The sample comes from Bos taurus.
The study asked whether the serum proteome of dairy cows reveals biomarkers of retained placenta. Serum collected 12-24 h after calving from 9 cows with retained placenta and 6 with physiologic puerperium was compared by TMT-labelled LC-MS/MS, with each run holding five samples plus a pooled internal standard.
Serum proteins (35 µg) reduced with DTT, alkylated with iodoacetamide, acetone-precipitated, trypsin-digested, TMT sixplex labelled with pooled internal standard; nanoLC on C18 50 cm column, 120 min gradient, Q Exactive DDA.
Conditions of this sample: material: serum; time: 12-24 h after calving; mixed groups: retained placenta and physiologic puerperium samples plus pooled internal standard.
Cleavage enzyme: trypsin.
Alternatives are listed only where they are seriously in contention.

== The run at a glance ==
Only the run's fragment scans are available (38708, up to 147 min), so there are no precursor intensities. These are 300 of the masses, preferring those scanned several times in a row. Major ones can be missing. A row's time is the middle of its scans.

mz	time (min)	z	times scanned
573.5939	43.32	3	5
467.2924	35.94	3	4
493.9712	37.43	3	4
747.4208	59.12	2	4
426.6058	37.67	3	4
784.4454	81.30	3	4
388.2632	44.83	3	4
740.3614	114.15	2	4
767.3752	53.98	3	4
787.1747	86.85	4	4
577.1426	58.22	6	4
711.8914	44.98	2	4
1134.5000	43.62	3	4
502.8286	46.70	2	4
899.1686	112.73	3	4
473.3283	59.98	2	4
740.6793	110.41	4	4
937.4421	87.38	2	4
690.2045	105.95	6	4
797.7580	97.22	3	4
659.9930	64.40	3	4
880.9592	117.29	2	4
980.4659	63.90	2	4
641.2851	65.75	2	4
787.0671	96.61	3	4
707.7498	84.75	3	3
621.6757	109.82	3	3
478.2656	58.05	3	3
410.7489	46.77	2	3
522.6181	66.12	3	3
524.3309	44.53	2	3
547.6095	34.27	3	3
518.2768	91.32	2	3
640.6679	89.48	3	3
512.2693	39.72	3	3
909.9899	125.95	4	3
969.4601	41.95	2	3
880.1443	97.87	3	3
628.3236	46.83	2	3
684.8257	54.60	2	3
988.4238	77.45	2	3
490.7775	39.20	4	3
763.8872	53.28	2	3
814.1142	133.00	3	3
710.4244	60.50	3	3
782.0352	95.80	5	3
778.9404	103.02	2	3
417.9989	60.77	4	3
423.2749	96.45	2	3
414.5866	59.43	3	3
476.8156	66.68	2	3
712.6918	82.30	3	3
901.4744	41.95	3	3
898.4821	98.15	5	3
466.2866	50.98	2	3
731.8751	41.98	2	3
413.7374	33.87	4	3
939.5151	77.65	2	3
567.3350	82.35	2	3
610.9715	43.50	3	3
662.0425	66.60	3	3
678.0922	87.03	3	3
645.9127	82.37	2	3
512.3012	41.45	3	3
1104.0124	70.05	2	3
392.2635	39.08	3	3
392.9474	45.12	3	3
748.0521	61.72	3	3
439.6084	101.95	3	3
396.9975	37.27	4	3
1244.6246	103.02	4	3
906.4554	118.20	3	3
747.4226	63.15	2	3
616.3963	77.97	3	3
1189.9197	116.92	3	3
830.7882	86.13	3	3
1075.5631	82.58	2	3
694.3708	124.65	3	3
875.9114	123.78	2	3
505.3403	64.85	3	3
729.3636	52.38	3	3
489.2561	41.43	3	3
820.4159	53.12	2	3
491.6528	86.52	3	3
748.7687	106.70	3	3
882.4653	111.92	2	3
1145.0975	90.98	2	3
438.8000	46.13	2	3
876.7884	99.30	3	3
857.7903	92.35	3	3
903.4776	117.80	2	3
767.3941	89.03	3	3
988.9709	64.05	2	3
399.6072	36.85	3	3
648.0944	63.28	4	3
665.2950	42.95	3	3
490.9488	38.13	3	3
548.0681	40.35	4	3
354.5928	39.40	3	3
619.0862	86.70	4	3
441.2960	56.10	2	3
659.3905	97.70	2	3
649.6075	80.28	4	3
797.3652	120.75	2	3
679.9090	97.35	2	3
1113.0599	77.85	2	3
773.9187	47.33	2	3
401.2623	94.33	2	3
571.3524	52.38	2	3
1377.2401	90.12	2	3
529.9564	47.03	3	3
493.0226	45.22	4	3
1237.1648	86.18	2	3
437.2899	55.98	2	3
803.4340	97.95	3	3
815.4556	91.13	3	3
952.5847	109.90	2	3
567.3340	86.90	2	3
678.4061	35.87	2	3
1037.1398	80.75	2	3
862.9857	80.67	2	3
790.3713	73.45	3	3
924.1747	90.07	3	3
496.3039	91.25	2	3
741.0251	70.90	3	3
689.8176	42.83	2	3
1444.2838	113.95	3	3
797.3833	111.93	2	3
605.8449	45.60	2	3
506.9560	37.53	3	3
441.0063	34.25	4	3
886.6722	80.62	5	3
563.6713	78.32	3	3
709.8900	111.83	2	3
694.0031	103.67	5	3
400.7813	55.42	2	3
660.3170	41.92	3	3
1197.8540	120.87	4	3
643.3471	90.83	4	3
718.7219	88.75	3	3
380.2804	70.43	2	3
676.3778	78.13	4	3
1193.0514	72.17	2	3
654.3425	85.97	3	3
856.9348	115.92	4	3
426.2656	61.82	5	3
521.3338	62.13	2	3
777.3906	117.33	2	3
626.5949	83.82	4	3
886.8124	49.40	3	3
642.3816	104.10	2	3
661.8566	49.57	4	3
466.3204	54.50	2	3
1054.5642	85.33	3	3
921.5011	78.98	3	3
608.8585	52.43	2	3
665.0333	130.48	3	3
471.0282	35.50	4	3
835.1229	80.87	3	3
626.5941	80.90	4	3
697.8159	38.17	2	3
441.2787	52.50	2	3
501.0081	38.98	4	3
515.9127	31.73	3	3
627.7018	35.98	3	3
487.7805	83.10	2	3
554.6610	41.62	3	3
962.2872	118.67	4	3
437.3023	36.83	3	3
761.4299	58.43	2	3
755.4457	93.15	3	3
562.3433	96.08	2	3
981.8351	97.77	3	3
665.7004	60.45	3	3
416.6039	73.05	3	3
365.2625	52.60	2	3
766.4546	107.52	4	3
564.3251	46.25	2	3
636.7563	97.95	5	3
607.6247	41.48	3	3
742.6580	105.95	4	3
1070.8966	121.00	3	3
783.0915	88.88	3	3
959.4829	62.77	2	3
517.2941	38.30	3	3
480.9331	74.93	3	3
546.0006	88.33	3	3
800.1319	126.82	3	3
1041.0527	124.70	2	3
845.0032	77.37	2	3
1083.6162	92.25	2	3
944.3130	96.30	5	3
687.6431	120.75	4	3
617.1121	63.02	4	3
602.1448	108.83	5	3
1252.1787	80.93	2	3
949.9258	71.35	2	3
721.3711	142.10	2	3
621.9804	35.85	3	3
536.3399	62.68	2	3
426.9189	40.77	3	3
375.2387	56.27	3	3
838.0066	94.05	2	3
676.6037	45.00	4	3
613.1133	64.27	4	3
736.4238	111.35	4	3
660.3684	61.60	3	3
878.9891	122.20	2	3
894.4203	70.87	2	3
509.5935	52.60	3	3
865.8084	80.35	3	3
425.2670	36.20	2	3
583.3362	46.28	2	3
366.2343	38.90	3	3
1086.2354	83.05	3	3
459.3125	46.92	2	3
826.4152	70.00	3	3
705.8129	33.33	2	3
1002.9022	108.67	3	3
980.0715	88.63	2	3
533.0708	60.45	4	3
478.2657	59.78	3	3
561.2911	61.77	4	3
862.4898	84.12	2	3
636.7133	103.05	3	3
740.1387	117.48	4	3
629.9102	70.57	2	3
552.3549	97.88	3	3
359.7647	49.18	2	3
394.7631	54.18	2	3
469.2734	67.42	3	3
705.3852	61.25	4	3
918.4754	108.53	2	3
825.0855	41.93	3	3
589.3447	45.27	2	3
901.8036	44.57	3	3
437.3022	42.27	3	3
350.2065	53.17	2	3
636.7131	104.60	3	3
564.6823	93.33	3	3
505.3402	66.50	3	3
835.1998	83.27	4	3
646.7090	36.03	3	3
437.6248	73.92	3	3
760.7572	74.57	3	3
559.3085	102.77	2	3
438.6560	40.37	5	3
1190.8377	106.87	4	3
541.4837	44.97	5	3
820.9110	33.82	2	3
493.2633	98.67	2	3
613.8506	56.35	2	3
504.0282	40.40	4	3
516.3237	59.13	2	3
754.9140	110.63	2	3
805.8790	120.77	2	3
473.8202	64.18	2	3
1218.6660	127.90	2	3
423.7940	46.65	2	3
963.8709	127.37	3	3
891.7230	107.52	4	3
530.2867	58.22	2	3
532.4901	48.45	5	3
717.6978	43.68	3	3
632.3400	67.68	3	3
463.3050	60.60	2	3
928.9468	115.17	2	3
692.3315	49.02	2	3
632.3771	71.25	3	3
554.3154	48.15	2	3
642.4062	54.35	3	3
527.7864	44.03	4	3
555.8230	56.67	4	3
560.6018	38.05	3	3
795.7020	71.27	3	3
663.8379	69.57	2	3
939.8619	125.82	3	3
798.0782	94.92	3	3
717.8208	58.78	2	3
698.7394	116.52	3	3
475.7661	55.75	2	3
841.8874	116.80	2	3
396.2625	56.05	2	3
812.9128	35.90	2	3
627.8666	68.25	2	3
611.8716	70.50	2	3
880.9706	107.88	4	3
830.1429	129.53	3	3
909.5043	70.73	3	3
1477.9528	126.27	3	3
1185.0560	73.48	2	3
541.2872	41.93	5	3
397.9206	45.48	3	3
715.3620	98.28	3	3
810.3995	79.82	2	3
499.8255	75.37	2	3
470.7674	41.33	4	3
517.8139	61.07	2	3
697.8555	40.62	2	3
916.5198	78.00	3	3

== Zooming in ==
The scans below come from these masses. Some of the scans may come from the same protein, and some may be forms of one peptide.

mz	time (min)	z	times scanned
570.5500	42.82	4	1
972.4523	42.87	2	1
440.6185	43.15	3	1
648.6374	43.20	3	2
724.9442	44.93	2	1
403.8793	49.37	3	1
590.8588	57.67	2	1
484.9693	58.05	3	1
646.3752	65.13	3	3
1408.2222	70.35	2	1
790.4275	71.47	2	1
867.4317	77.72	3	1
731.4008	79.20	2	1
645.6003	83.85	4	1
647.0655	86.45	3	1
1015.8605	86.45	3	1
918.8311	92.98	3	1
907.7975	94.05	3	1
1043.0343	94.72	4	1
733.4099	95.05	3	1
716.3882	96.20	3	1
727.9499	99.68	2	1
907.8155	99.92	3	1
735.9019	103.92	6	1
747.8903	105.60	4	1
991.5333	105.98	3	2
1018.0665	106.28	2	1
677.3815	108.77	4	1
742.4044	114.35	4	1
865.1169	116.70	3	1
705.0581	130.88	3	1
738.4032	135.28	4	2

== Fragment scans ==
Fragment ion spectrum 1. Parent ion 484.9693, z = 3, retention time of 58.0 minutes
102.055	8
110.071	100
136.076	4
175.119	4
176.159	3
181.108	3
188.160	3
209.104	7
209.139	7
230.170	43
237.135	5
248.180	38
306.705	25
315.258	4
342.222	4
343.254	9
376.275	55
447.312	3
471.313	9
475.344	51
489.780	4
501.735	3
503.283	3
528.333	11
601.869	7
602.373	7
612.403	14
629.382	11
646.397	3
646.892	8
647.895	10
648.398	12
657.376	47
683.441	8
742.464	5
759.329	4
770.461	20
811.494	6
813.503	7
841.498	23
Match: [TMT6plex]-LQGEIAHVK[TMT6plex]
Conf.: firm, 99%
Alternative assignments: none in contention
Source protein: Keratin, type II cytoskeletal 2 epidermal (KRT2, P35908, Homo sapiens) (or a close relative), a common contaminant
What each peak is: 110.07 imm H, 376.28 y1, 475.34 y2, 657.38 b4, 230.17 intact tag, 306.71 y3(2+), 841.50 b6, 770.46 b5, 612.40 y3, 528.33 b3, 629.38 a4, 471.31 b2, 343.25 b1, 102.06 imm E, 683.44 y4, 209.10 int. AH, 209.14 int. HV-CO, 813.50 a6, 237.14 int. HV, 742.46 a5, 315.26 a1, 489.78 b7(2+), 342.22 y4(2+), 181.11 int. AH-CO

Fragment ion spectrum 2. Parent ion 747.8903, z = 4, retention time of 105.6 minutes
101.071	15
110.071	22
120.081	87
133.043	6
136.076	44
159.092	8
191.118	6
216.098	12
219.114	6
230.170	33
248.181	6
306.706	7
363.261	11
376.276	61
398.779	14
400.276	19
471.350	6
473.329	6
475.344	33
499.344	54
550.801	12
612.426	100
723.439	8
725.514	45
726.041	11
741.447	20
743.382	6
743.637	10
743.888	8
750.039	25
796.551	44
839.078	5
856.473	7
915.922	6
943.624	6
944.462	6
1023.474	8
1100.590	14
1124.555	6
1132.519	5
Match: no reliable match

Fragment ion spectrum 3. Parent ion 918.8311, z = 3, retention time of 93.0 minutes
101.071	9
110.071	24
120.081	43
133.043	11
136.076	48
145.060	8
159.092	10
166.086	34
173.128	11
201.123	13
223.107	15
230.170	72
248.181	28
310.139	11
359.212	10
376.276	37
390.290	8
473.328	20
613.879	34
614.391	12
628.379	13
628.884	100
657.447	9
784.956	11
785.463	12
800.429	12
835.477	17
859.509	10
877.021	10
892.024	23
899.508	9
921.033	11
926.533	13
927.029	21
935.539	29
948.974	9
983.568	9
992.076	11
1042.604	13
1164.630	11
Match: [TMT6plex]-AVVEVDESGTQAAAATGMVITFK[TMT6plex] via the M+1 peak
Conf.: tentative, 60%
Alternative assignments: none in contention
Source protein: Plasma serine protease inhibitor (SERPINA5, Q9N2I2), if the peptide is right
What each peak is: 230.17 intact tag, 120.08 imm F, 376.28 y1, 628.38 b4, 101.07 imm Q

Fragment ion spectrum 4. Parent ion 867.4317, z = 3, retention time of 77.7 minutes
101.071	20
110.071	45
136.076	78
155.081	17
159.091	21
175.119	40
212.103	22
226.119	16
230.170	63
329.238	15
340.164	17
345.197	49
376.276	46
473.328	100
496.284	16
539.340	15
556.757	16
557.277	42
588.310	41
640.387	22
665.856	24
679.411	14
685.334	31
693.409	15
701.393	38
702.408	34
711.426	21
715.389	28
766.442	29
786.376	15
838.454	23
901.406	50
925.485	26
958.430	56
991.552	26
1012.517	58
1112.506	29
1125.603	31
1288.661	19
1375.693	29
Match: [TMT6plex]-DPDQTDGPGLSYLSSHIANVER
Conf.: firm, 99%
Alternative assignments: none in contention
Source protein: Gelsolin (GSN, Q3SX14)
What each peak is: 136.08 imm Y, 230.17 intact tag, 1012.52 y9, 958.43 b7, 901.41 b6, 345.20 b1, 110.07 imm H, 557.28 b3, 588.31 y5, 175.12 y1, 701.39 y6, 685.33 b4, 1125.60 y10, 1375.69 y12, 1112.51 b9, 925.49 y8, 838.45 y7, 212.10 int. GPG, 101.07 imm Q, 1288.66 y11, 155.08 int. GP, 786.38 b5

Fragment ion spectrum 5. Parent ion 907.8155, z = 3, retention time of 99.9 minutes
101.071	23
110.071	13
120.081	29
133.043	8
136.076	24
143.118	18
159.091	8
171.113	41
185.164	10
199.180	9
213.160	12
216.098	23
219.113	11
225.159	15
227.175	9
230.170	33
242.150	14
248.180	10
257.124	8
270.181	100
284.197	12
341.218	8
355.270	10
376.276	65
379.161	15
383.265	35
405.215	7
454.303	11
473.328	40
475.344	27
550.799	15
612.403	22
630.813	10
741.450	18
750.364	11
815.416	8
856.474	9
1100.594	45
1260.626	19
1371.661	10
Match: GLVLIAFSQYLQQC[Carbamidomethyl]PFDEHVK[TMT6plex]
Conf.: firm, 99%
Alternative assignments: none in contention
Source protein: Albumin (ALB, P02769)
What each peak is: 270.18 b3, 376.28 y1, 1100.59 y7, 171.11 b2, 383.27 b4, 230.17 intact tag, 120.08 imm F, 475.34 y2, 136.08 imm Y, 216.10 int. SQ, 101.07 imm Q, 612.40 y3, 1260.63 y8, 741.45 y4, 143.12 a2, 550.80 y7(2+), 379.16 int. SQY, 242.15 int. LQ, 110.07 imm H, 213.16 int. LV, 750.36 y10-NH3(2+), 219.11 int. AF, 630.81 y8(2+), 1371.66 y9-NH3, 185.16 int. LV-CO, 355.27 a4, 199.18 int. LI-CO, 227.18 int. LI, 856.47 y5, 133.04 imm C(cam), 815.42 y11(2+), 257.12 int. QQ, 405.22 int. QYL

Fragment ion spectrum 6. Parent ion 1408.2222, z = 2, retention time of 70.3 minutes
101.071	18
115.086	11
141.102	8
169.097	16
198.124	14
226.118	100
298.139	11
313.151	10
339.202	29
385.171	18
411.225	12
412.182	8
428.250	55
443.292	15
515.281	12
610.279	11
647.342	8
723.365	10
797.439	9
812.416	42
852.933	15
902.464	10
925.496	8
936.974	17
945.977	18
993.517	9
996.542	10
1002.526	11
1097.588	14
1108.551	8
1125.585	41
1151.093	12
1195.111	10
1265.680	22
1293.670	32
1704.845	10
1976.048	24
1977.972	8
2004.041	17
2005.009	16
Match: [TMT6plex]-GRPQEAGAEPAPQGEVSLPAESPQLA
Conf.: good, 90%
Alternative assignments: none in contention
Source protein: Isoform LMW of Kininogen-2 (KNG2, P01045-2) (or a close relative)
What each peak is: 226.12 int. PQ, 428.25 y4, 812.42 y8, 1125.59 b9, 1293.67 b11, 339.20 int. PQL, 1976.05 a18, 1265.68 a11, 945.98 b17(2+), 385.17 int. PAES, 101.07 imm Q, 936.97 b17-H2O(2+), 2004.04 b18, 169.10 int. PA, 443.29 b2, 852.93 b15(2+), 1097.59 a9, 198.12 int. PQ-CO, 1151.09 b21(2+), 411.23 y4-NH3, 515.28 y5, 1002.53 b18(2+), 298.14 int. AEP, 610.28 int. PAESPQ, 1704.85 b15, 902.46 b16(2+), 996.54 b8, 313.15 int. SPQ, 993.52 b18-H2O(2+), 797.44 b5, 141.10 int. PA-CO, 1108.55 b9-NH3, 412.18 int. PQGE, 925.50 b7

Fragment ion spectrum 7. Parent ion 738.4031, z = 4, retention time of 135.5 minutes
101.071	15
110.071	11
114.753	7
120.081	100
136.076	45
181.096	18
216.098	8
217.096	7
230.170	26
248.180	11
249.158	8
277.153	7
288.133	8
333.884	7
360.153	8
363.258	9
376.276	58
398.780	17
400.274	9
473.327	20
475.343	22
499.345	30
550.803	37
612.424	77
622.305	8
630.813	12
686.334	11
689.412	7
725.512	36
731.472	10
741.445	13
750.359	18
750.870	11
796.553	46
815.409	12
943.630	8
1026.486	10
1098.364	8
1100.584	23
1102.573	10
Against scan 5, this peptide measures about 229.16 Da heavier. Recurring here: scan 5's y1, y2, y4, y7, y7(2+), y8(2+) and y11(2+). Shifted by that mass: that scan's b2 to 400.27, b3 to 499.35, b4 to 612.42.
Match: [TMT6plex]-GLVLIAFSQYLQQC[Carbamidomethyl]PFDEHVK[TMT6plex]
Conf.: firm, 99%
Alternative assignments: none in contention
Source protein: Albumin (ALB, P02769)
What each peak is: 120.08 imm F, 612.42 b4, 376.28 y1, 796.55 b6, 136.08 imm Y, 550.80 y7(2+), 725.51 b5, 499.35 b3, 230.17 intact tag, 1100.58 y7, 475.34 y2, 750.36 y10-NH3(2+), 101.07 imm Q, 741.45 y4, 815.41 y11(2+), 630.81 y8(2+), 686.33 y9-NH3(2+), 110.07 imm H, 400.27 b2, 216.10 int. SQ, 622.31 y8-NH3(2+), 943.63 b7, 249.16 int. YL-CO, 360.15 int. PFD, 277.15 int. YL

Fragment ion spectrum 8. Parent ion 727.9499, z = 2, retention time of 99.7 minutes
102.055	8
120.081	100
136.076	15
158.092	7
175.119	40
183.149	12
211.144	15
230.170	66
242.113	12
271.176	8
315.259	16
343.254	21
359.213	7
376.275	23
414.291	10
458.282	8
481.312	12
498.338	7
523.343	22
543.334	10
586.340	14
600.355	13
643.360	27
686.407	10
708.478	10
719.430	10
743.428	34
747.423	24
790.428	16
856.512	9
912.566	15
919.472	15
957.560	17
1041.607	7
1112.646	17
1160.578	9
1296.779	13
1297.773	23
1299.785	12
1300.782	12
Match: [TMT6plex]-LAEGFPLPLLR
Conf.: firm, 99%
Alternative assignments: none in contention
Source protein: Lipopolysaccharide-binding protein (LBP, Q2TBI0)
What each peak is: 120.08 imm F, 230.17 intact tag, 175.12 y1, 747.42 b5, 343.25 b1, 957.56 b7, 1112.65 y10, 315.26 a1, 912.57 y8, 211.14 int. PL, 600.36 b4, 481.31 y4-NH3, 183.15 int. PL-CO, 414.29 b2, 719.43 precursor-NH3(2+), 708.48 y6, 543.33 b3, 271.18 y2-NH3, 102.06 imm E, 498.34 y4, 1041.61 y9, 158.09 y1-NH3

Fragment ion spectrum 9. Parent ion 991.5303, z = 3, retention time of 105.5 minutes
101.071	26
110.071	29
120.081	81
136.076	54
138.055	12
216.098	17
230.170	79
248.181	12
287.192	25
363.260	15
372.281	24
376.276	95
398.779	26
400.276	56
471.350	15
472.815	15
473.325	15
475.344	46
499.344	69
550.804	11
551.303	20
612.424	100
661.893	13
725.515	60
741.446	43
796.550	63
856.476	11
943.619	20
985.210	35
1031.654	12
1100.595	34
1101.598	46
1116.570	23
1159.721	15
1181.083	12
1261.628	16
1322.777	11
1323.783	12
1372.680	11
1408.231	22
Match: unidentified

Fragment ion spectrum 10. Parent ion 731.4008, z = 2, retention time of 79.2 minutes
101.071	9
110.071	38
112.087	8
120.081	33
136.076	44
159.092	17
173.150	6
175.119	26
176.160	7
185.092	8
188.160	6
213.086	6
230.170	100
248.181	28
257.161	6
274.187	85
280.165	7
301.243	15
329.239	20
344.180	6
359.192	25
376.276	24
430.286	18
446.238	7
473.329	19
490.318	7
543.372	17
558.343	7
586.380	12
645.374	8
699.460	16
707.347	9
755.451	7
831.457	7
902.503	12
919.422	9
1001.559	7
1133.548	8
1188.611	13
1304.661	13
Match: [TMT6plex]-VTLPDFNGDVR
Conf.: firm, 99%
Alternative assignments: none in contention
Source protein: Lipopolysaccharide-binding protein (LBP, Q2TBI0)
What each peak is: 230.17 intact tag, 274.19 y2, 120.08 imm F, 175.12 y1, 329.24 b1, 430.29 b2, 543.37 b3, 301.24 a1, 1188.61 b9, 919.42 y8, 707.35 y6, 112.09 imm R-NH3, 755.45 b5, 446.24 y4, 257.16 y2-NH3

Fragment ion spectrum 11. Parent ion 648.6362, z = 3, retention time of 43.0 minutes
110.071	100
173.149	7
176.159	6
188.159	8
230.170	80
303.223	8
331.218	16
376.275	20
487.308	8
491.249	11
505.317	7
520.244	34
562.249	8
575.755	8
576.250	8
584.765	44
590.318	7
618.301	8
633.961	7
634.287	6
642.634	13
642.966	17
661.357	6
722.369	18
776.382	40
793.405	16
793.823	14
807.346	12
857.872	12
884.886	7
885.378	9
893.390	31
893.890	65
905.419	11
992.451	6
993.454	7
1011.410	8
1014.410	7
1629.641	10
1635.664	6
Match: unknown

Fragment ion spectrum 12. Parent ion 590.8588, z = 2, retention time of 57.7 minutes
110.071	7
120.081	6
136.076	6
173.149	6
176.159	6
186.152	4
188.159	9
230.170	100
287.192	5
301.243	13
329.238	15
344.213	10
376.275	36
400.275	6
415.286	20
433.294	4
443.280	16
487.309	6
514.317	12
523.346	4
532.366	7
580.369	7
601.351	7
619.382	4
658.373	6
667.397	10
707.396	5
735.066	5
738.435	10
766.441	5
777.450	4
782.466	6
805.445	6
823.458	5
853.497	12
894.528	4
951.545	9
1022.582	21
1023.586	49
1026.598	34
Match: [TMT6plex]-GGVASGFK[TMT6plex]
Conf.: firm, 99%
Alternative assignments: none in contention
Source protein: Gelsolin (GSN, Q3SX14)
What each peak is: 230.17 intact tag, 376.28 y1, 415.29 a3, 443.28 b3, 514.32 b4, 667.40 y4, 344.21 b2, 738.44 y5, 601.35 b5, 580.37 y3, 658.37 b6, 120.08 imm F, 805.45 b7, 287.19 b1, 777.45 a7, 523.35 y2, 894.53 y7

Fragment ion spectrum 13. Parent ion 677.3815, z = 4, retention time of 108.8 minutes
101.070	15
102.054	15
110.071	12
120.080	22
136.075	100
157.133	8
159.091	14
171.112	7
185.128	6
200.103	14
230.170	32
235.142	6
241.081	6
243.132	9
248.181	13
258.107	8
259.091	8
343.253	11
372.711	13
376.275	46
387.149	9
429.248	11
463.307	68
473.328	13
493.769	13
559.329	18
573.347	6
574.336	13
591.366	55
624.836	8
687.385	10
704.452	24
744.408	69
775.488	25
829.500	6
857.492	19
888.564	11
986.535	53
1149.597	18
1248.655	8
Match: [TMT6plex]-ITDQGLEYVAQEELLALQSK[TMT6plex]
Conf.: firm, 99%
Alternative assignments: none in contention
Source protein: Lipopolysaccharide-binding protein (LBP, Q2TBI0)
What each peak is: 136.08 imm Y, 744.41 b5, 463.31 y2, 591.37 y3, 986.54 b7, 376.28 y1, 230.17 intact tag, 775.49 y5, 704.45 y4, 857.49 b6, 559.33 b3, 1149.60 b8, 102.05 imm E, 101.07 imm Q, 200.10 int. AQ, 574.34 y3-NH3, 888.56 y6, 343.25 b1, 687.39 b4, 387.15 int. QEE, 243.13 int. LE, 1248.66 b9, 259.09 int. EE, 157.13 int. LA-CO, 258.11 int. QE, 171.11 int. GL, 241.08 int. EE-H2O, 829.50 a6, 185.13 int. LA

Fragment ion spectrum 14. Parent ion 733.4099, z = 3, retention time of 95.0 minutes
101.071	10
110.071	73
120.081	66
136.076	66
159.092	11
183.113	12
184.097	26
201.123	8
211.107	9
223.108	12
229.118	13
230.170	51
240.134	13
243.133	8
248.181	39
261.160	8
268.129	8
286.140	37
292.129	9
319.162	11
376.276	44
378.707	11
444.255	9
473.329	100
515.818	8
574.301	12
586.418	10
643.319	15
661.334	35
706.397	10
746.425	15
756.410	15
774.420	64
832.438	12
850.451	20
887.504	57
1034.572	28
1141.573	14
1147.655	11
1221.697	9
Match: [TMT6plex]-FSIEGSYQLEEVLPK[TMT6plex] via the M+1 peak
Conf.: good, 85%
Alternative assignments: none in contention
Source protein: Plasma serine protease inhibitor (SERPINA5, Q9N2I2)
What each peak is: 473.33 y2, 120.08 imm F, 136.08 imm Y, 230.17 intact tag, 376.28 y1, 850.45 b6, 1141.57 b8, 832.44 b6-H2O, 101.07 imm Q, 586.42 y3, 706.40 b4

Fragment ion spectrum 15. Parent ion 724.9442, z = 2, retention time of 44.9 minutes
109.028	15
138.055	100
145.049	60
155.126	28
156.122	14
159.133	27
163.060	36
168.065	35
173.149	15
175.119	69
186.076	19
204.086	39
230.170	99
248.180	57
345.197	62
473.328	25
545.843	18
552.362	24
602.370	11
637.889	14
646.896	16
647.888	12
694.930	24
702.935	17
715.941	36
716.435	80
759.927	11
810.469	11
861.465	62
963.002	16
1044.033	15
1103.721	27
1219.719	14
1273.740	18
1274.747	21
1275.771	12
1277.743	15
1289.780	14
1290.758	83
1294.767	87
Match: [TMT6plex]-EK[TMT6plex]VLTSSAR
Conf.: good, 90%
Alternative assignments: none in contention
Source protein: a variant or close relative of Albumin (ALB, P02769)
What each peak is: 230.17 intact tag, 716.44 precursor-NH3(2+), 175.12 y1, 715.94 precursor-H2O(2+), 545.84 y8(2+), 637.89 b8(2+), 602.37 b7(2+)

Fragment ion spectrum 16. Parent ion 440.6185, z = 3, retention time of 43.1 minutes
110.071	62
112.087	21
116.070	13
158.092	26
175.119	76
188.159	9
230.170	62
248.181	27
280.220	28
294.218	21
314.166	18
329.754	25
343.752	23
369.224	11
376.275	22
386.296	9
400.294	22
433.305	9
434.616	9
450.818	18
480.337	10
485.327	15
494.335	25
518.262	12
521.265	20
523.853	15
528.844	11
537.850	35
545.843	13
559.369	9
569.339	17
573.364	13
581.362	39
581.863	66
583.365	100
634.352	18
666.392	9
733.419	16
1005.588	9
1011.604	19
Against scan 15, the neutral mass is about 129.04 Da lighter. Recurring here: scan 15's y1. Shifted by that mass, divided by the ion's charge: that scan's b7(2+) to 537.85 (b6(2+) here), b8(2+) to 573.36 (b7(2+) here).
Match: [TMT6plex]-K[TMT6plex]VLTSSAR
Conf.: firm, 99%
Alternative assignments: none in contention
Source protein: a variant or close relative of Albumin (ALB, P02769)
What each peak is: 175.12 y1, 230.17 intact tag, 537.85 b6(2+), 158.09 y1-NH3, 494.34 b5(2+), 343.75 b2(2+), 400.29 b3(2+), 112.09 imm R-NH3, 294.22 b1(2+), 521.27 y5, 634.35 y6, 450.82 b4(2+), 733.42 y7, 485.33 b5-H2O(2+), 573.36 b7(2+), 528.84 b6-H2O(2+), 434.62 precursor-H2O(3+)

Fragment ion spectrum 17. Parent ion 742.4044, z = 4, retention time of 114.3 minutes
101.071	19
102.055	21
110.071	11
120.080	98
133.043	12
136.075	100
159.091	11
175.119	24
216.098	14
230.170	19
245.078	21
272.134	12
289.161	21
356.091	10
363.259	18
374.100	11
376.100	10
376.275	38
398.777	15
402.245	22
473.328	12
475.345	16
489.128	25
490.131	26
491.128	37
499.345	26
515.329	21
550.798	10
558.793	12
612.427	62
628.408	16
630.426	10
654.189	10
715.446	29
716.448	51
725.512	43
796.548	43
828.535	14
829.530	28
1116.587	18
Match: [TMT6plex]-GLVLIAFSQYLQQC[Carbamidomethyl]PFDEH[Oxidation]VK[TMT6plex]
Conf.: tentative, 40%
Alternative assignments: none in contention
Source protein: Albumin (ALB, P02769), if the peptide is right
What each peak is: 136.08 imm Y, 120.08 imm F, 612.43 b4, 725.51 b5, 796.55 b6, 376.28 y1, 499.35 b3, 245.08 int. DE, 102.06 imm E, 101.07 imm Q, 230.17 intact tag, 1116.59 y7, 475.35 y2, 216.10 int. SQ, 133.04 imm C(cam), 558.79 y7(2+), 110.07 imm H

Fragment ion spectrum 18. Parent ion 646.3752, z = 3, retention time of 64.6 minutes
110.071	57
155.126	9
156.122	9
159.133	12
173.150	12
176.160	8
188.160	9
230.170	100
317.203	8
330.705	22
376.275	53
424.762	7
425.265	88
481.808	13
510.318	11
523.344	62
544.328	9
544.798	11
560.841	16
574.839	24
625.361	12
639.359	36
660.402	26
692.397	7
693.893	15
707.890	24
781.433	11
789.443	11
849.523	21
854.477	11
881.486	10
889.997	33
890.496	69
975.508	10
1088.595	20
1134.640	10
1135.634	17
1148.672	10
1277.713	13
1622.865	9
Match: [TMT6plex]-FK[TMT6plex]DLGEEHFK[TMT6plex]
Conf.: firm, 99%
Alternative assignments: none in contention
Source protein: Albumin (ALB, P02769)
What each peak is: 230.17 intact tag, 425.27 b3(2+), 523.34 y2, 110.07 imm H, 376.28 y1, 639.36 b7(2+), 660.40 y3, 574.84 b6(2+), 707.89 b8(2+), 330.71 y3(2+), 849.52 b3, 1088.60 y7, 1277.71 b7, 481.81 b4(2+), 789.44 y4, 510.32 b5(2+), 544.80 y7(2+), 1148.67 b6, 975.51 y6

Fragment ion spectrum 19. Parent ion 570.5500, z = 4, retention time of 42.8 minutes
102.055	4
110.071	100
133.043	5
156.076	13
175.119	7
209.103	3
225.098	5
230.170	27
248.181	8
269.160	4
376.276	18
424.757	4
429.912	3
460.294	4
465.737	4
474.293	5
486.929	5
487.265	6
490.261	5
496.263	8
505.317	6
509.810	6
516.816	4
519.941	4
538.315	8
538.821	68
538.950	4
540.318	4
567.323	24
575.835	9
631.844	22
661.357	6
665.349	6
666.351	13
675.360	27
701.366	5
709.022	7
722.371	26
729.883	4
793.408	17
Match: [TMT6plex]-K[TMT6plex]TC[Carbamidomethyl]VADESHAGC[Carbamidomethyl]EK[TMT6plex]
Conf.: firm, 99%
Alternative assignments: none in contention
Source protein: Albumin (ALB, P02769)
What each peak is: 110.07 imm H, 675.36 b8(2+), 230.17 intact tag, 722.37 y4, 567.32 b6(2+), 631.84 b7(2+), 376.28 y1, 793.41 y5, 666.35 b8-H2O(2+), 496.26 b9(3+), 505.32 y2, 665.35 y3, 509.81 b5(2+), 474.29 b4(2+), 225.10 int. SH, 133.04 imm C(cam), 102.06 imm E, 538.95 b11(3+), 465.74 y6(2+), 424.76 b3(2+), 519.94 b10(3+), 209.10 int. HA

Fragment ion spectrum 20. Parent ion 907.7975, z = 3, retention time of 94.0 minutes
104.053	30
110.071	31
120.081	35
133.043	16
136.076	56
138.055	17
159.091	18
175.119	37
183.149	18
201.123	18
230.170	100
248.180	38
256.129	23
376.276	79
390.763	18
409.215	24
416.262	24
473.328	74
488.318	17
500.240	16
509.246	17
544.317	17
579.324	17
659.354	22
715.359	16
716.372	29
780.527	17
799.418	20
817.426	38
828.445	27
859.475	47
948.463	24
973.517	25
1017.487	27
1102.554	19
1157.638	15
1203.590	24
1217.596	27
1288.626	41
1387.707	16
Match: [TMT6plex]-VSN[Deamidated]GAGTMSVSLVADENPFAQGALR
Conf.: good, 90%
Alternative assignments: none in contention
Source protein: Gelsolin (GSN, Q3SX14)
What each peak is: 230.17 intact tag, 859.48 y8, 1288.63 y12, 817.43 b7, 175.12 y1, 120.08 imm F, 104.05 imm M, 716.37 b6, 1217.60 y11, 1017.49 b9-H2O, 973.52 y9, 948.46 b8, 1203.59 b11-H2O, 416.26 y4, 659.35 b5, 799.42 b7-H2O, 1102.55 y10, 201.12 int. SL, 544.32 y5, 1387.71 y13

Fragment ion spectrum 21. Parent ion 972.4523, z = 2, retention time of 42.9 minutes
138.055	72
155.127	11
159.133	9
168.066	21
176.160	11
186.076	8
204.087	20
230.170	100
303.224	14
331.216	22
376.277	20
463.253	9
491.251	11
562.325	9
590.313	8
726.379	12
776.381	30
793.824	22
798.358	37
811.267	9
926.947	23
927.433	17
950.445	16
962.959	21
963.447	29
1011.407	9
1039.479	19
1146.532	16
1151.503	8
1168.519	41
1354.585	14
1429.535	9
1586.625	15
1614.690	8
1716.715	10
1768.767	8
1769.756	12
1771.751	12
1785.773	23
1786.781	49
Match: [TMT6plex]-TC[Carbamidomethyl]VADESHAGC[Carbamidomethyl]EK[TMT6plex] with a sodium ion in place of a proton (+21.982 Da); the site is not settled
Conf.: good, 90%
Alternative assignments: none in contention
Source protein: Albumin (ALB, P02769)
What each peak is: 230.17 intact tag, 1168.52 y8, 798.36 y5-NH3, 776.38 b5, 963.45 precursor-H2O(2+), 331.22 b1, 376.28 y1, 1039.48 y7, 1354.59 y10, 303.22 a1, 491.25 b2, 463.25 a2, 562.33 a3, 1151.50 y8-NH3, 590.31 b3

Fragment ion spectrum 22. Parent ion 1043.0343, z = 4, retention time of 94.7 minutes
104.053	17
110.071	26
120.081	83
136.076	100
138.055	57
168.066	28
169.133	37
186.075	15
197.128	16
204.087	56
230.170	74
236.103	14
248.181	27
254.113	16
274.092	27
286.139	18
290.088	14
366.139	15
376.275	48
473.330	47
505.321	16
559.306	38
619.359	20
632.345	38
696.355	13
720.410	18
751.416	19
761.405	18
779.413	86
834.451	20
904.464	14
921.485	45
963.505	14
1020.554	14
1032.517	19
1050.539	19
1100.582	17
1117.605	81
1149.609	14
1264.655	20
Match: [TMT6plex]-TVMENFVAFVGK[TMT6plex]C[Carbamidomethyl]C[Carbamidomethyl]AADDK[TMT6plex]EAC[Carbamidomethyl]FAVEGPK[TMT6plex] via the M+2 peak
Conf.: speculative, 35%
Alternative assignments: none in contention
Source protein: a variant or close relative of Albumin (ALB, P02769), if the peptide is right
What each peak is: 120.08 imm F, 230.17 intact tag, 376.28 y1, 473.33 y2, 1050.54 b7, 104.05 imm M

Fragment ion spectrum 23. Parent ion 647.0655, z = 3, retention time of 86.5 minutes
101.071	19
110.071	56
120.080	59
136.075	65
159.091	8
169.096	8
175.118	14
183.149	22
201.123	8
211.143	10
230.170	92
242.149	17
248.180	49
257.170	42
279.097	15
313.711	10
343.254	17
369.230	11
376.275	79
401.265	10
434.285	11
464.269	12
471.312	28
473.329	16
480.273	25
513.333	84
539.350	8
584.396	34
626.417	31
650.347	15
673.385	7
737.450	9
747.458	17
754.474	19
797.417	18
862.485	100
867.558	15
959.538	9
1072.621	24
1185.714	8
Match: [TMT6plex]-IQLYDPILQIHK[TMT6plex]
Conf.: firm, 99%
Alternative assignments: none in contention
Source protein: Lipopolysaccharide-binding protein (LBP, Q2TBI0)
What each peak is: 862.49 b5, 230.17 intact tag, 513.33 y2, 376.28 y1, 136.08 imm Y, 110.07 imm H, 257.17 y2(2+), 584.40 b3, 626.42 y3, 471.31 b2, 1072.62 b7, 183.15 int. PI-CO, 754.47 y4, 101.07 imm Q, 747.46 b4, 343.25 b1, 242.15 int. QL, 867.56 y5, 279.10 int. YD, 434.29 y5(2+), 369.23 y4-NH3(2+), 211.14 int. PI, 313.71 y3(2+), 959.54 b6, 737.45 y4-NH3, 1185.71 b8, 539.35 y7(2+)

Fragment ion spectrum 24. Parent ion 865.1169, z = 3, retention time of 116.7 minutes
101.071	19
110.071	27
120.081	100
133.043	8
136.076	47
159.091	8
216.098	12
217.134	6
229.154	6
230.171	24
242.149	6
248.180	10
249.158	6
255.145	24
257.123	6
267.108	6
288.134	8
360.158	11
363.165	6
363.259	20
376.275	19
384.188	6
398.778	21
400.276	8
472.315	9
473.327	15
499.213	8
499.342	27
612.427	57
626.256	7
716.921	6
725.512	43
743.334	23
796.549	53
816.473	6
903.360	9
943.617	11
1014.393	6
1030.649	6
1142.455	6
Compared with scan 7, this peptide measures about 357.25 Da lighter. Recurring here: scan 7's b2, b3, b4, b5, b6 and b7. Shifted by that mass: that scan's y4 to 384.19 (y3 here), y7 to 743.33 (y6 here).
Match: [TMT6plex]-GLVLIAFSQYLQQC[Carbamidomethyl]PFDEHV
Conf.: firm, 99%
Alternative assignments: none in contention
Source protein: Albumin (ALB, P02769)
What each peak is: 120.08 imm F, 612.43 b4, 796.55 b6, 136.08 imm Y, 725.51 b5, 499.34 b3, 110.07 imm H, 255.15 y2, 230.17 intact tag, 743.33 y6, 101.07 imm Q, 216.10 int. SQ, 943.62 b7, 360.16 int. PFD, 903.36 y7, 400.28 b2, 133.04 imm C(cam), 499.21 y4, 626.26 int. PFDEH, 1142.46 y9-NH3, 384.19 y3, 242.15 int. LQ, 1030.65 b8, 363.17 y6-H2O(2+), 1014.39 y8-NH3, 257.12 int. QQ, 267.11 int. EH

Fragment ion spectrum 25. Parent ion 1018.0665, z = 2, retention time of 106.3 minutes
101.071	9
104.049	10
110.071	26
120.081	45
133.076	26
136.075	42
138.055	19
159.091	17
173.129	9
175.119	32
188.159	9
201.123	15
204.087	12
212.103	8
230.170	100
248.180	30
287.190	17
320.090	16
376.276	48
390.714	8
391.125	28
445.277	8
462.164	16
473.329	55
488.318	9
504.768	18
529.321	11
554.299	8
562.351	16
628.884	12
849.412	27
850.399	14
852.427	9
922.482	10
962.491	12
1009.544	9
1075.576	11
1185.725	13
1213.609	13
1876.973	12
Match: [TMT6plex]-GWFNDIIITQELSIR via the M+1 peak
Conf.: good, 90%
Alternative assignments: none in contention
Source protein: Hepatitis A virus cellular receptor 1 (MGC137099, Q2KII3)
What each peak is: 230.17 intact tag, 120.08 imm F, 175.12 y1, 849.41 b5, 159.09 imm W, 287.19 b1, 1185.73 y10, 962.49 b6, 1075.58 b7, 101.07 imm Q, 488.32 y4, 445.28 a2

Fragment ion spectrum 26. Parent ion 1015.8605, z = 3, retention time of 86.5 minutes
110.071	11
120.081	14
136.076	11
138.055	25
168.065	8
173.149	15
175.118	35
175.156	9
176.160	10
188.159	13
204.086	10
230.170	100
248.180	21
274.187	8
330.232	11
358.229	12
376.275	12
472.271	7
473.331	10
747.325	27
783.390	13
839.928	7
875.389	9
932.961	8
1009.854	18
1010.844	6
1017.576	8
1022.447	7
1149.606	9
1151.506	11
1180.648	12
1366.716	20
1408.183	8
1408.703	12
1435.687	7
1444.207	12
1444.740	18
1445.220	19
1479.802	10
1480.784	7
Match: [TMT6plex]-QNC[Carbamidomethyl]DQFEK[TMT6plex]LGEYGFQNELIVR
Conf.: good, 90%
Alternative assignments: none in contention
Source protein: a variant or close relative of Albumin (ALB, P02769)
What each peak is: 230.17 intact tag, 175.12 y1, 747.33 b4, 1009.85 precursor-H2O(3+), 120.08 imm F, 358.23 b1, 136.08 imm Y, 330.23 a1, 1151.51 b7, 875.39 b5, 274.19 y2, 472.27 b2, 1022.45 b6, 839.93 b10(2+)

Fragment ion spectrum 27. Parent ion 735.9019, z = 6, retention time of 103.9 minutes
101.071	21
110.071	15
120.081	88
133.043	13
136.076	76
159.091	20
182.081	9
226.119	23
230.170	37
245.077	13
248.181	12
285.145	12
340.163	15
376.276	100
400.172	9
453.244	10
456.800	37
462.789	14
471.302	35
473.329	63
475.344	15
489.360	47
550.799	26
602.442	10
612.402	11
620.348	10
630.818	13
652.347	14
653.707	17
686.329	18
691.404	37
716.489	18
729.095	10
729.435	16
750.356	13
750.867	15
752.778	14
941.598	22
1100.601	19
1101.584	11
Relative to scan 7, this peptide measures about 1459.78 Da heavier. Recurring here: scan 7's y1, y2, y7, y7(2+) and y8(2+).
Match: FK[TMT6plex]DLGEEHFK[TMT6plex]GLVLIAFSQYLQQC[Carbamidomethyl]PFDEHVK[TMT6plex]
Conf.: good, 90%
Alternative assignments: none in contention
Source protein: Albumin (ALB, P02769)
What each peak is: 376.28 y1, 120.08 imm F, 136.08 imm Y, 691.40 b14(3+), 230.17 intact tag, 550.80 y7(2+), 101.07 imm Q, 1100.60 y7, 686.33 y9-NH3(2+), 653.71 b13(3+), 729.44 b15(3+) M+1, 110.07 imm H, 475.34 y2, 752.78 b16(3+), 133.04 imm C(cam), 750.36 y10-NH3(2+), 630.82 y8(2+), 245.08 int. DE, 612.40 y3, 729.10 b15(3+)

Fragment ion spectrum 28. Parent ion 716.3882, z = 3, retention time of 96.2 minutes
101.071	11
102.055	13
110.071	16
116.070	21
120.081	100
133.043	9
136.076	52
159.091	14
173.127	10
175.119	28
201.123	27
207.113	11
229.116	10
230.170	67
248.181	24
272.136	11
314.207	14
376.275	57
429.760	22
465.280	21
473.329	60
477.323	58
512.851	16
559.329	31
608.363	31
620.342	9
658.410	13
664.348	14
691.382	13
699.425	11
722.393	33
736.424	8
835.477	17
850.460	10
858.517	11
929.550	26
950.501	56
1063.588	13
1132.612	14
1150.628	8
Match: [TMT6plex]-SLEYLDLSFNQMTK[TMT6plex]
Conf.: firm, 99%
Alternative assignments: none in contention
Source protein: Lumican (LUM, Q05443)
What each peak is: 120.08 imm F, 230.17 intact tag, 477.32 y2, 376.28 y1, 950.50 b6, 136.08 imm Y, 722.39 b4, 608.36 y3, 559.33 b3, 201.12 int. LS, 835.48 b5, 1132.61 b8-H2O, 1063.59 b7, 102.06 imm E, 101.07 imm Q, 229.12 int. LD, 850.46 y5, 173.13 int. LS-CO, 736.42 y4, 1150.63 b8

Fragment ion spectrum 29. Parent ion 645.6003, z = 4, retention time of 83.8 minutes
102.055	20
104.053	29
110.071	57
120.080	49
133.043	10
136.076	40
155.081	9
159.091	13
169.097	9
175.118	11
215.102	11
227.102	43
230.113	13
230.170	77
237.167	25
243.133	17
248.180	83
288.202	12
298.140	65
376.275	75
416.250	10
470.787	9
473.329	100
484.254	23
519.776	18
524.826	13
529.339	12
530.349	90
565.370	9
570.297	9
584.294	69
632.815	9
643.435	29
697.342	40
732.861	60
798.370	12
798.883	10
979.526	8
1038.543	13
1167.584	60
Match: [TMT6plex]-VHVSEEGAEPEAMLEVLGPK[TMT6plex]
Conf.: firm, 99%
Alternative assignments: none in contention
Source protein: Gelsolin (GSN, Q3SX14)
What each peak is: 473.33 y2, 530.35 y3, 230.17 intact tag, 376.28 y1, 584.29 b9(2+), 298.14 int. AEP, 1167.58 b9, 732.86 b12(2+), 110.07 imm H, 227.10 int. EP, 697.34 b11(2+), 104.05 imm M, 643.44 y4, 237.17 y2(2+), 484.25 b7(2+), 102.06 imm E, 519.78 b8(2+), 243.13 int. LE, 1038.54 b8, 155.08 int. GP, 565.37 b3, 632.82 b10(2+)

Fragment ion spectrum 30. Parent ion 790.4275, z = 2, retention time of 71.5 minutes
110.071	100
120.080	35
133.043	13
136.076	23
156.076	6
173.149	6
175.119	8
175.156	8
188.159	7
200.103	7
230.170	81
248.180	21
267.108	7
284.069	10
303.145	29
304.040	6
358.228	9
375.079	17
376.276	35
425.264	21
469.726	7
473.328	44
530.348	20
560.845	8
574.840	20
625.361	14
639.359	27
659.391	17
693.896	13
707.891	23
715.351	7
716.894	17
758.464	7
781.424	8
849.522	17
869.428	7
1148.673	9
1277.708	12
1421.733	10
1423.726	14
Against scan 18, this peptide measures about 357.26 Da lighter. Recurring here: that scan's b3, b6, b6(2+), b7, b7(2+) and b8(2+). Shifted by that mass: that scan's y3 to 303.15 (y2 here).
Match: [TMT6plex]-FK[TMT6plex]DLGEEHF
Conf.: good, 95%
Alternative assignments: none in contention
Source protein: Albumin (ALB, P02769)
What each peak is: 110.07 imm H, 230.17 intact tag, 120.08 imm F, 303.15 y2, 639.36 b7(2+), 707.89 b8(2+), 574.84 b6(2+), 849.52 b3, 1277.71 b7, 1148.67 b6, 781.42 precursor-H2O(2+)

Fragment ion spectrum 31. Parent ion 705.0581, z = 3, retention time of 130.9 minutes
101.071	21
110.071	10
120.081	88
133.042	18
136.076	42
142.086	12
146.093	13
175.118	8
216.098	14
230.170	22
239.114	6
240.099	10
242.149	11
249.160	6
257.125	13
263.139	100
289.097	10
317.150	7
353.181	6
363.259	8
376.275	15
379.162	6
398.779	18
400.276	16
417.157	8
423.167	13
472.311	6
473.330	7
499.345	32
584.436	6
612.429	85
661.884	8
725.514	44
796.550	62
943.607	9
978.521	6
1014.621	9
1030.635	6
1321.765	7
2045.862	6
Relative to scan 24, this peptide measures about 480.18 Da lighter. Shared peaks include scan 24's b2, b3, b4, b5, b6 and b7.
Match: [TMT6plex]-GLVLIAFSQYLQQC[Carbamidomethyl]PF
Conf.: good, 90%
Alternative assignments: none in contention
Source protein: Albumin (ALB, P02769)
What each peak is: 263.14 y2, 120.08 imm F, 612.43 b4, 796.55 b6, 725.51 b5, 136.08 imm Y, 499.35 b3, 230.17 intact tag, 101.07 imm Q, 133.04 imm C(cam), 400.28 b2, 216.10 int. SQ, 257.13 int. QQ, 423.17 y3, 242.15 int. LQ, 289.10 int. QC[Carbamidomethyl], 943.61 b7, 417.16 int. QQC[Carbamidomethyl], 1321.77 b10, 584.44 a4, 379.16 int. SQY

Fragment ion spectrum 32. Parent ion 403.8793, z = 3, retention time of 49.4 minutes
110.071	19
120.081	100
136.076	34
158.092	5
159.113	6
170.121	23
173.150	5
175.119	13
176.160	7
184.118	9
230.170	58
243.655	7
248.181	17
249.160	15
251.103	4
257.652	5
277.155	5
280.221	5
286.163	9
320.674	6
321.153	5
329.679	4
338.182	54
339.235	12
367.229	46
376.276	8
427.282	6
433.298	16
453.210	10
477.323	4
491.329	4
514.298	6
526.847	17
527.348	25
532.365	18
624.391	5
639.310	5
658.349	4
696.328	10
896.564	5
Match: [TMT6plex]-HFGSVDYR
Conf.: firm, 99%
Alternative assignments: none in contention
Source protein: Lipopolysaccharide-binding protein (LBP, Q2TBI0)
What each peak is: 120.08 imm F, 230.17 intact tag, 338.18 y2, 367.23 b1, 136.08 imm Y, 110.07 imm H, 175.12 y1, 339.24 a1, 453.21 y3, 696.33 y6, 286.16 b3(2+), 184.12 b1(2+), 320.67 b4-H2O(2+), 514.30 b2, 158.09 y1-NH3, 639.31 y5, 321.15 y2-NH3, 257.65 b2(2+), 277.16 b3-H2O(2+), 658.35 b4, 329.68 b4(2+)

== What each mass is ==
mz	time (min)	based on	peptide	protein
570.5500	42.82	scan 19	[TMT6plex]-K[TMT6plex]TC[Carbamidomethyl]VADESHAGC[Carbamidomethyl]EK[TMT6plex]	ALB
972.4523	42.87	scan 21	[TMT6plex]-TC[Carbamidomethyl]VADESHAGC[Carbamidomethyl]EK[TMT6plex] plus a sodium ion in place of a proton (+21.982 Da), site not determined	ALB
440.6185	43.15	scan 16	[TMT6plex]-K[TMT6plex]VLTSSAR	a variant or close relative of ALB
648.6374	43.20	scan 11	unknown	-
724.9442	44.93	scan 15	[TMT6plex]-EK[TMT6plex]VLTSSAR	a variant or close relative of ALB
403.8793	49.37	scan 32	[TMT6plex]-HFGSVDYR	LBP
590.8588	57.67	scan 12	[TMT6plex]-GGVASGFK[TMT6plex]	GSN
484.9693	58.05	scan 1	[TMT6plex]-LQGEIAHVK[TMT6plex]	KRT2 of Homo sapiens (or a close relative), a contaminant
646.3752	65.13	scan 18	[TMT6plex]-FK[TMT6plex]DLGEEHFK[TMT6plex]	ALB
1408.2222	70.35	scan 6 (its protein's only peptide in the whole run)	[TMT6plex]-GRPQEAGAEPAPQGEVSLPAESPQLA	KNG2 (or a close relative) (rests on one peptide)
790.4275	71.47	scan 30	[TMT6plex]-FK[TMT6plex]DLGEEHF	ALB
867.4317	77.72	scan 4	[TMT6plex]-DPDQTDGPGLSYLSSHIANVER	GSN
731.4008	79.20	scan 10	[TMT6plex]-VTLPDFNGDVR	LBP
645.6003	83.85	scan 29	[TMT6plex]-VHVSEEGAEPEAMLEVLGPK[TMT6plex]	GSN
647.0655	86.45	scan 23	[TMT6plex]-IQLYDPILQIHK[TMT6plex]	LBP
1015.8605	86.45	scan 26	[TMT6plex]-QNC[Carbamidomethyl]DQFEK[TMT6plex]LGEYGFQNELIVR	a variant or close relative of ALB
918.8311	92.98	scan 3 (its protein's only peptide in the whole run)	[TMT6plex]-AVVEVDESGTQAAAATGMVITFK[TMT6plex] via the M+1 peak (uncertain)	SERPINA5, if the peptide is right (rests on one peptide)
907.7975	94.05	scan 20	[TMT6plex]-VSN[Deamidated]GAGTMSVSLVADENPFAQGALR	GSN
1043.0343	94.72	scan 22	[TMT6plex]-TVMENFVAFVGK[TMT6plex]C[Carbamidomethyl]C[Carbamidomethyl]AADDK[TMT6plex]EAC[Carbamidomethyl]FAVEGPK[TMT6plex] via the M+2 peak (only a guess)	a variant or close relative of ALB, if the peptide is right
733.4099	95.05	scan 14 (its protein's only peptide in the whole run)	[TMT6plex]-FSIEGSYQLEEVLPK[TMT6plex] via the M+1 peak	SERPINA5 (rests on one peptide)
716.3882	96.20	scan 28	[TMT6plex]-SLEYLDLSFNQMTK[TMT6plex]	LUM
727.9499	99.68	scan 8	[TMT6plex]-LAEGFPLPLLR	LBP
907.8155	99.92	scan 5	GLVLIAFSQYLQQC[Carbamidomethyl]PFDEHVK[TMT6plex]	ALB
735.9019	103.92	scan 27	FK[TMT6plex]DLGEEHFK[TMT6plex]GLVLIAFSQYLQQC[Carbamidomethyl]PFDEHVK[TMT6plex]	ALB
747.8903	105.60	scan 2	unknown	-
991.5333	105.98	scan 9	unknown	-
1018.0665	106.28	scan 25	[TMT6plex]-GWFNDIIITQELSIR via the M+1 peak	Hepatitis A virus cellular receptor 1 (Q2KII3)
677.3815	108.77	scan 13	[TMT6plex]-ITDQGLEYVAQEELLALQSK[TMT6plex]	LBP
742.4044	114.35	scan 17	[TMT6plex]-GLVLIAFSQYLQQC[Carbamidomethyl]PFDEH[Oxidation]VK[TMT6plex] (only a guess)	ALB, if the peptide is right
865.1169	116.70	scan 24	[TMT6plex]-GLVLIAFSQYLQQC[Carbamidomethyl]PFDEHV	ALB
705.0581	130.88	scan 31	[TMT6plex]-GLVLIAFSQYLQQC[Carbamidomethyl]PF	ALB
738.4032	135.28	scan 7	[TMT6plex]-GLVLIAFSQYLQQC[Carbamidomethyl]PFDEHVK[TMT6plex]	ALB

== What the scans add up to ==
- Scans 4, 12, 20 and 29: 4 peptides of Gelsolin (GSN, Q3SX14). These scans cover residues 119-126, 207-226, 252-276 and 347-368 of its 731 residues.
- Scans 5, 7, 15, 16, 18, 19, 21, 24, 26, 27, 30 and 31: 11 peptides of Albumin (ALB, P02769) or of its close relatives. Scans 17 and 22 may belong here too.
- Scans 8, 10, 13, 23 and 32: 5 peptides of Lipopolysaccharide-binding protein (LBP, Q2TBI0). These scans cover residues 34-53, 57-67, 70-77, 444-454 and 456-467 of its 481 residues.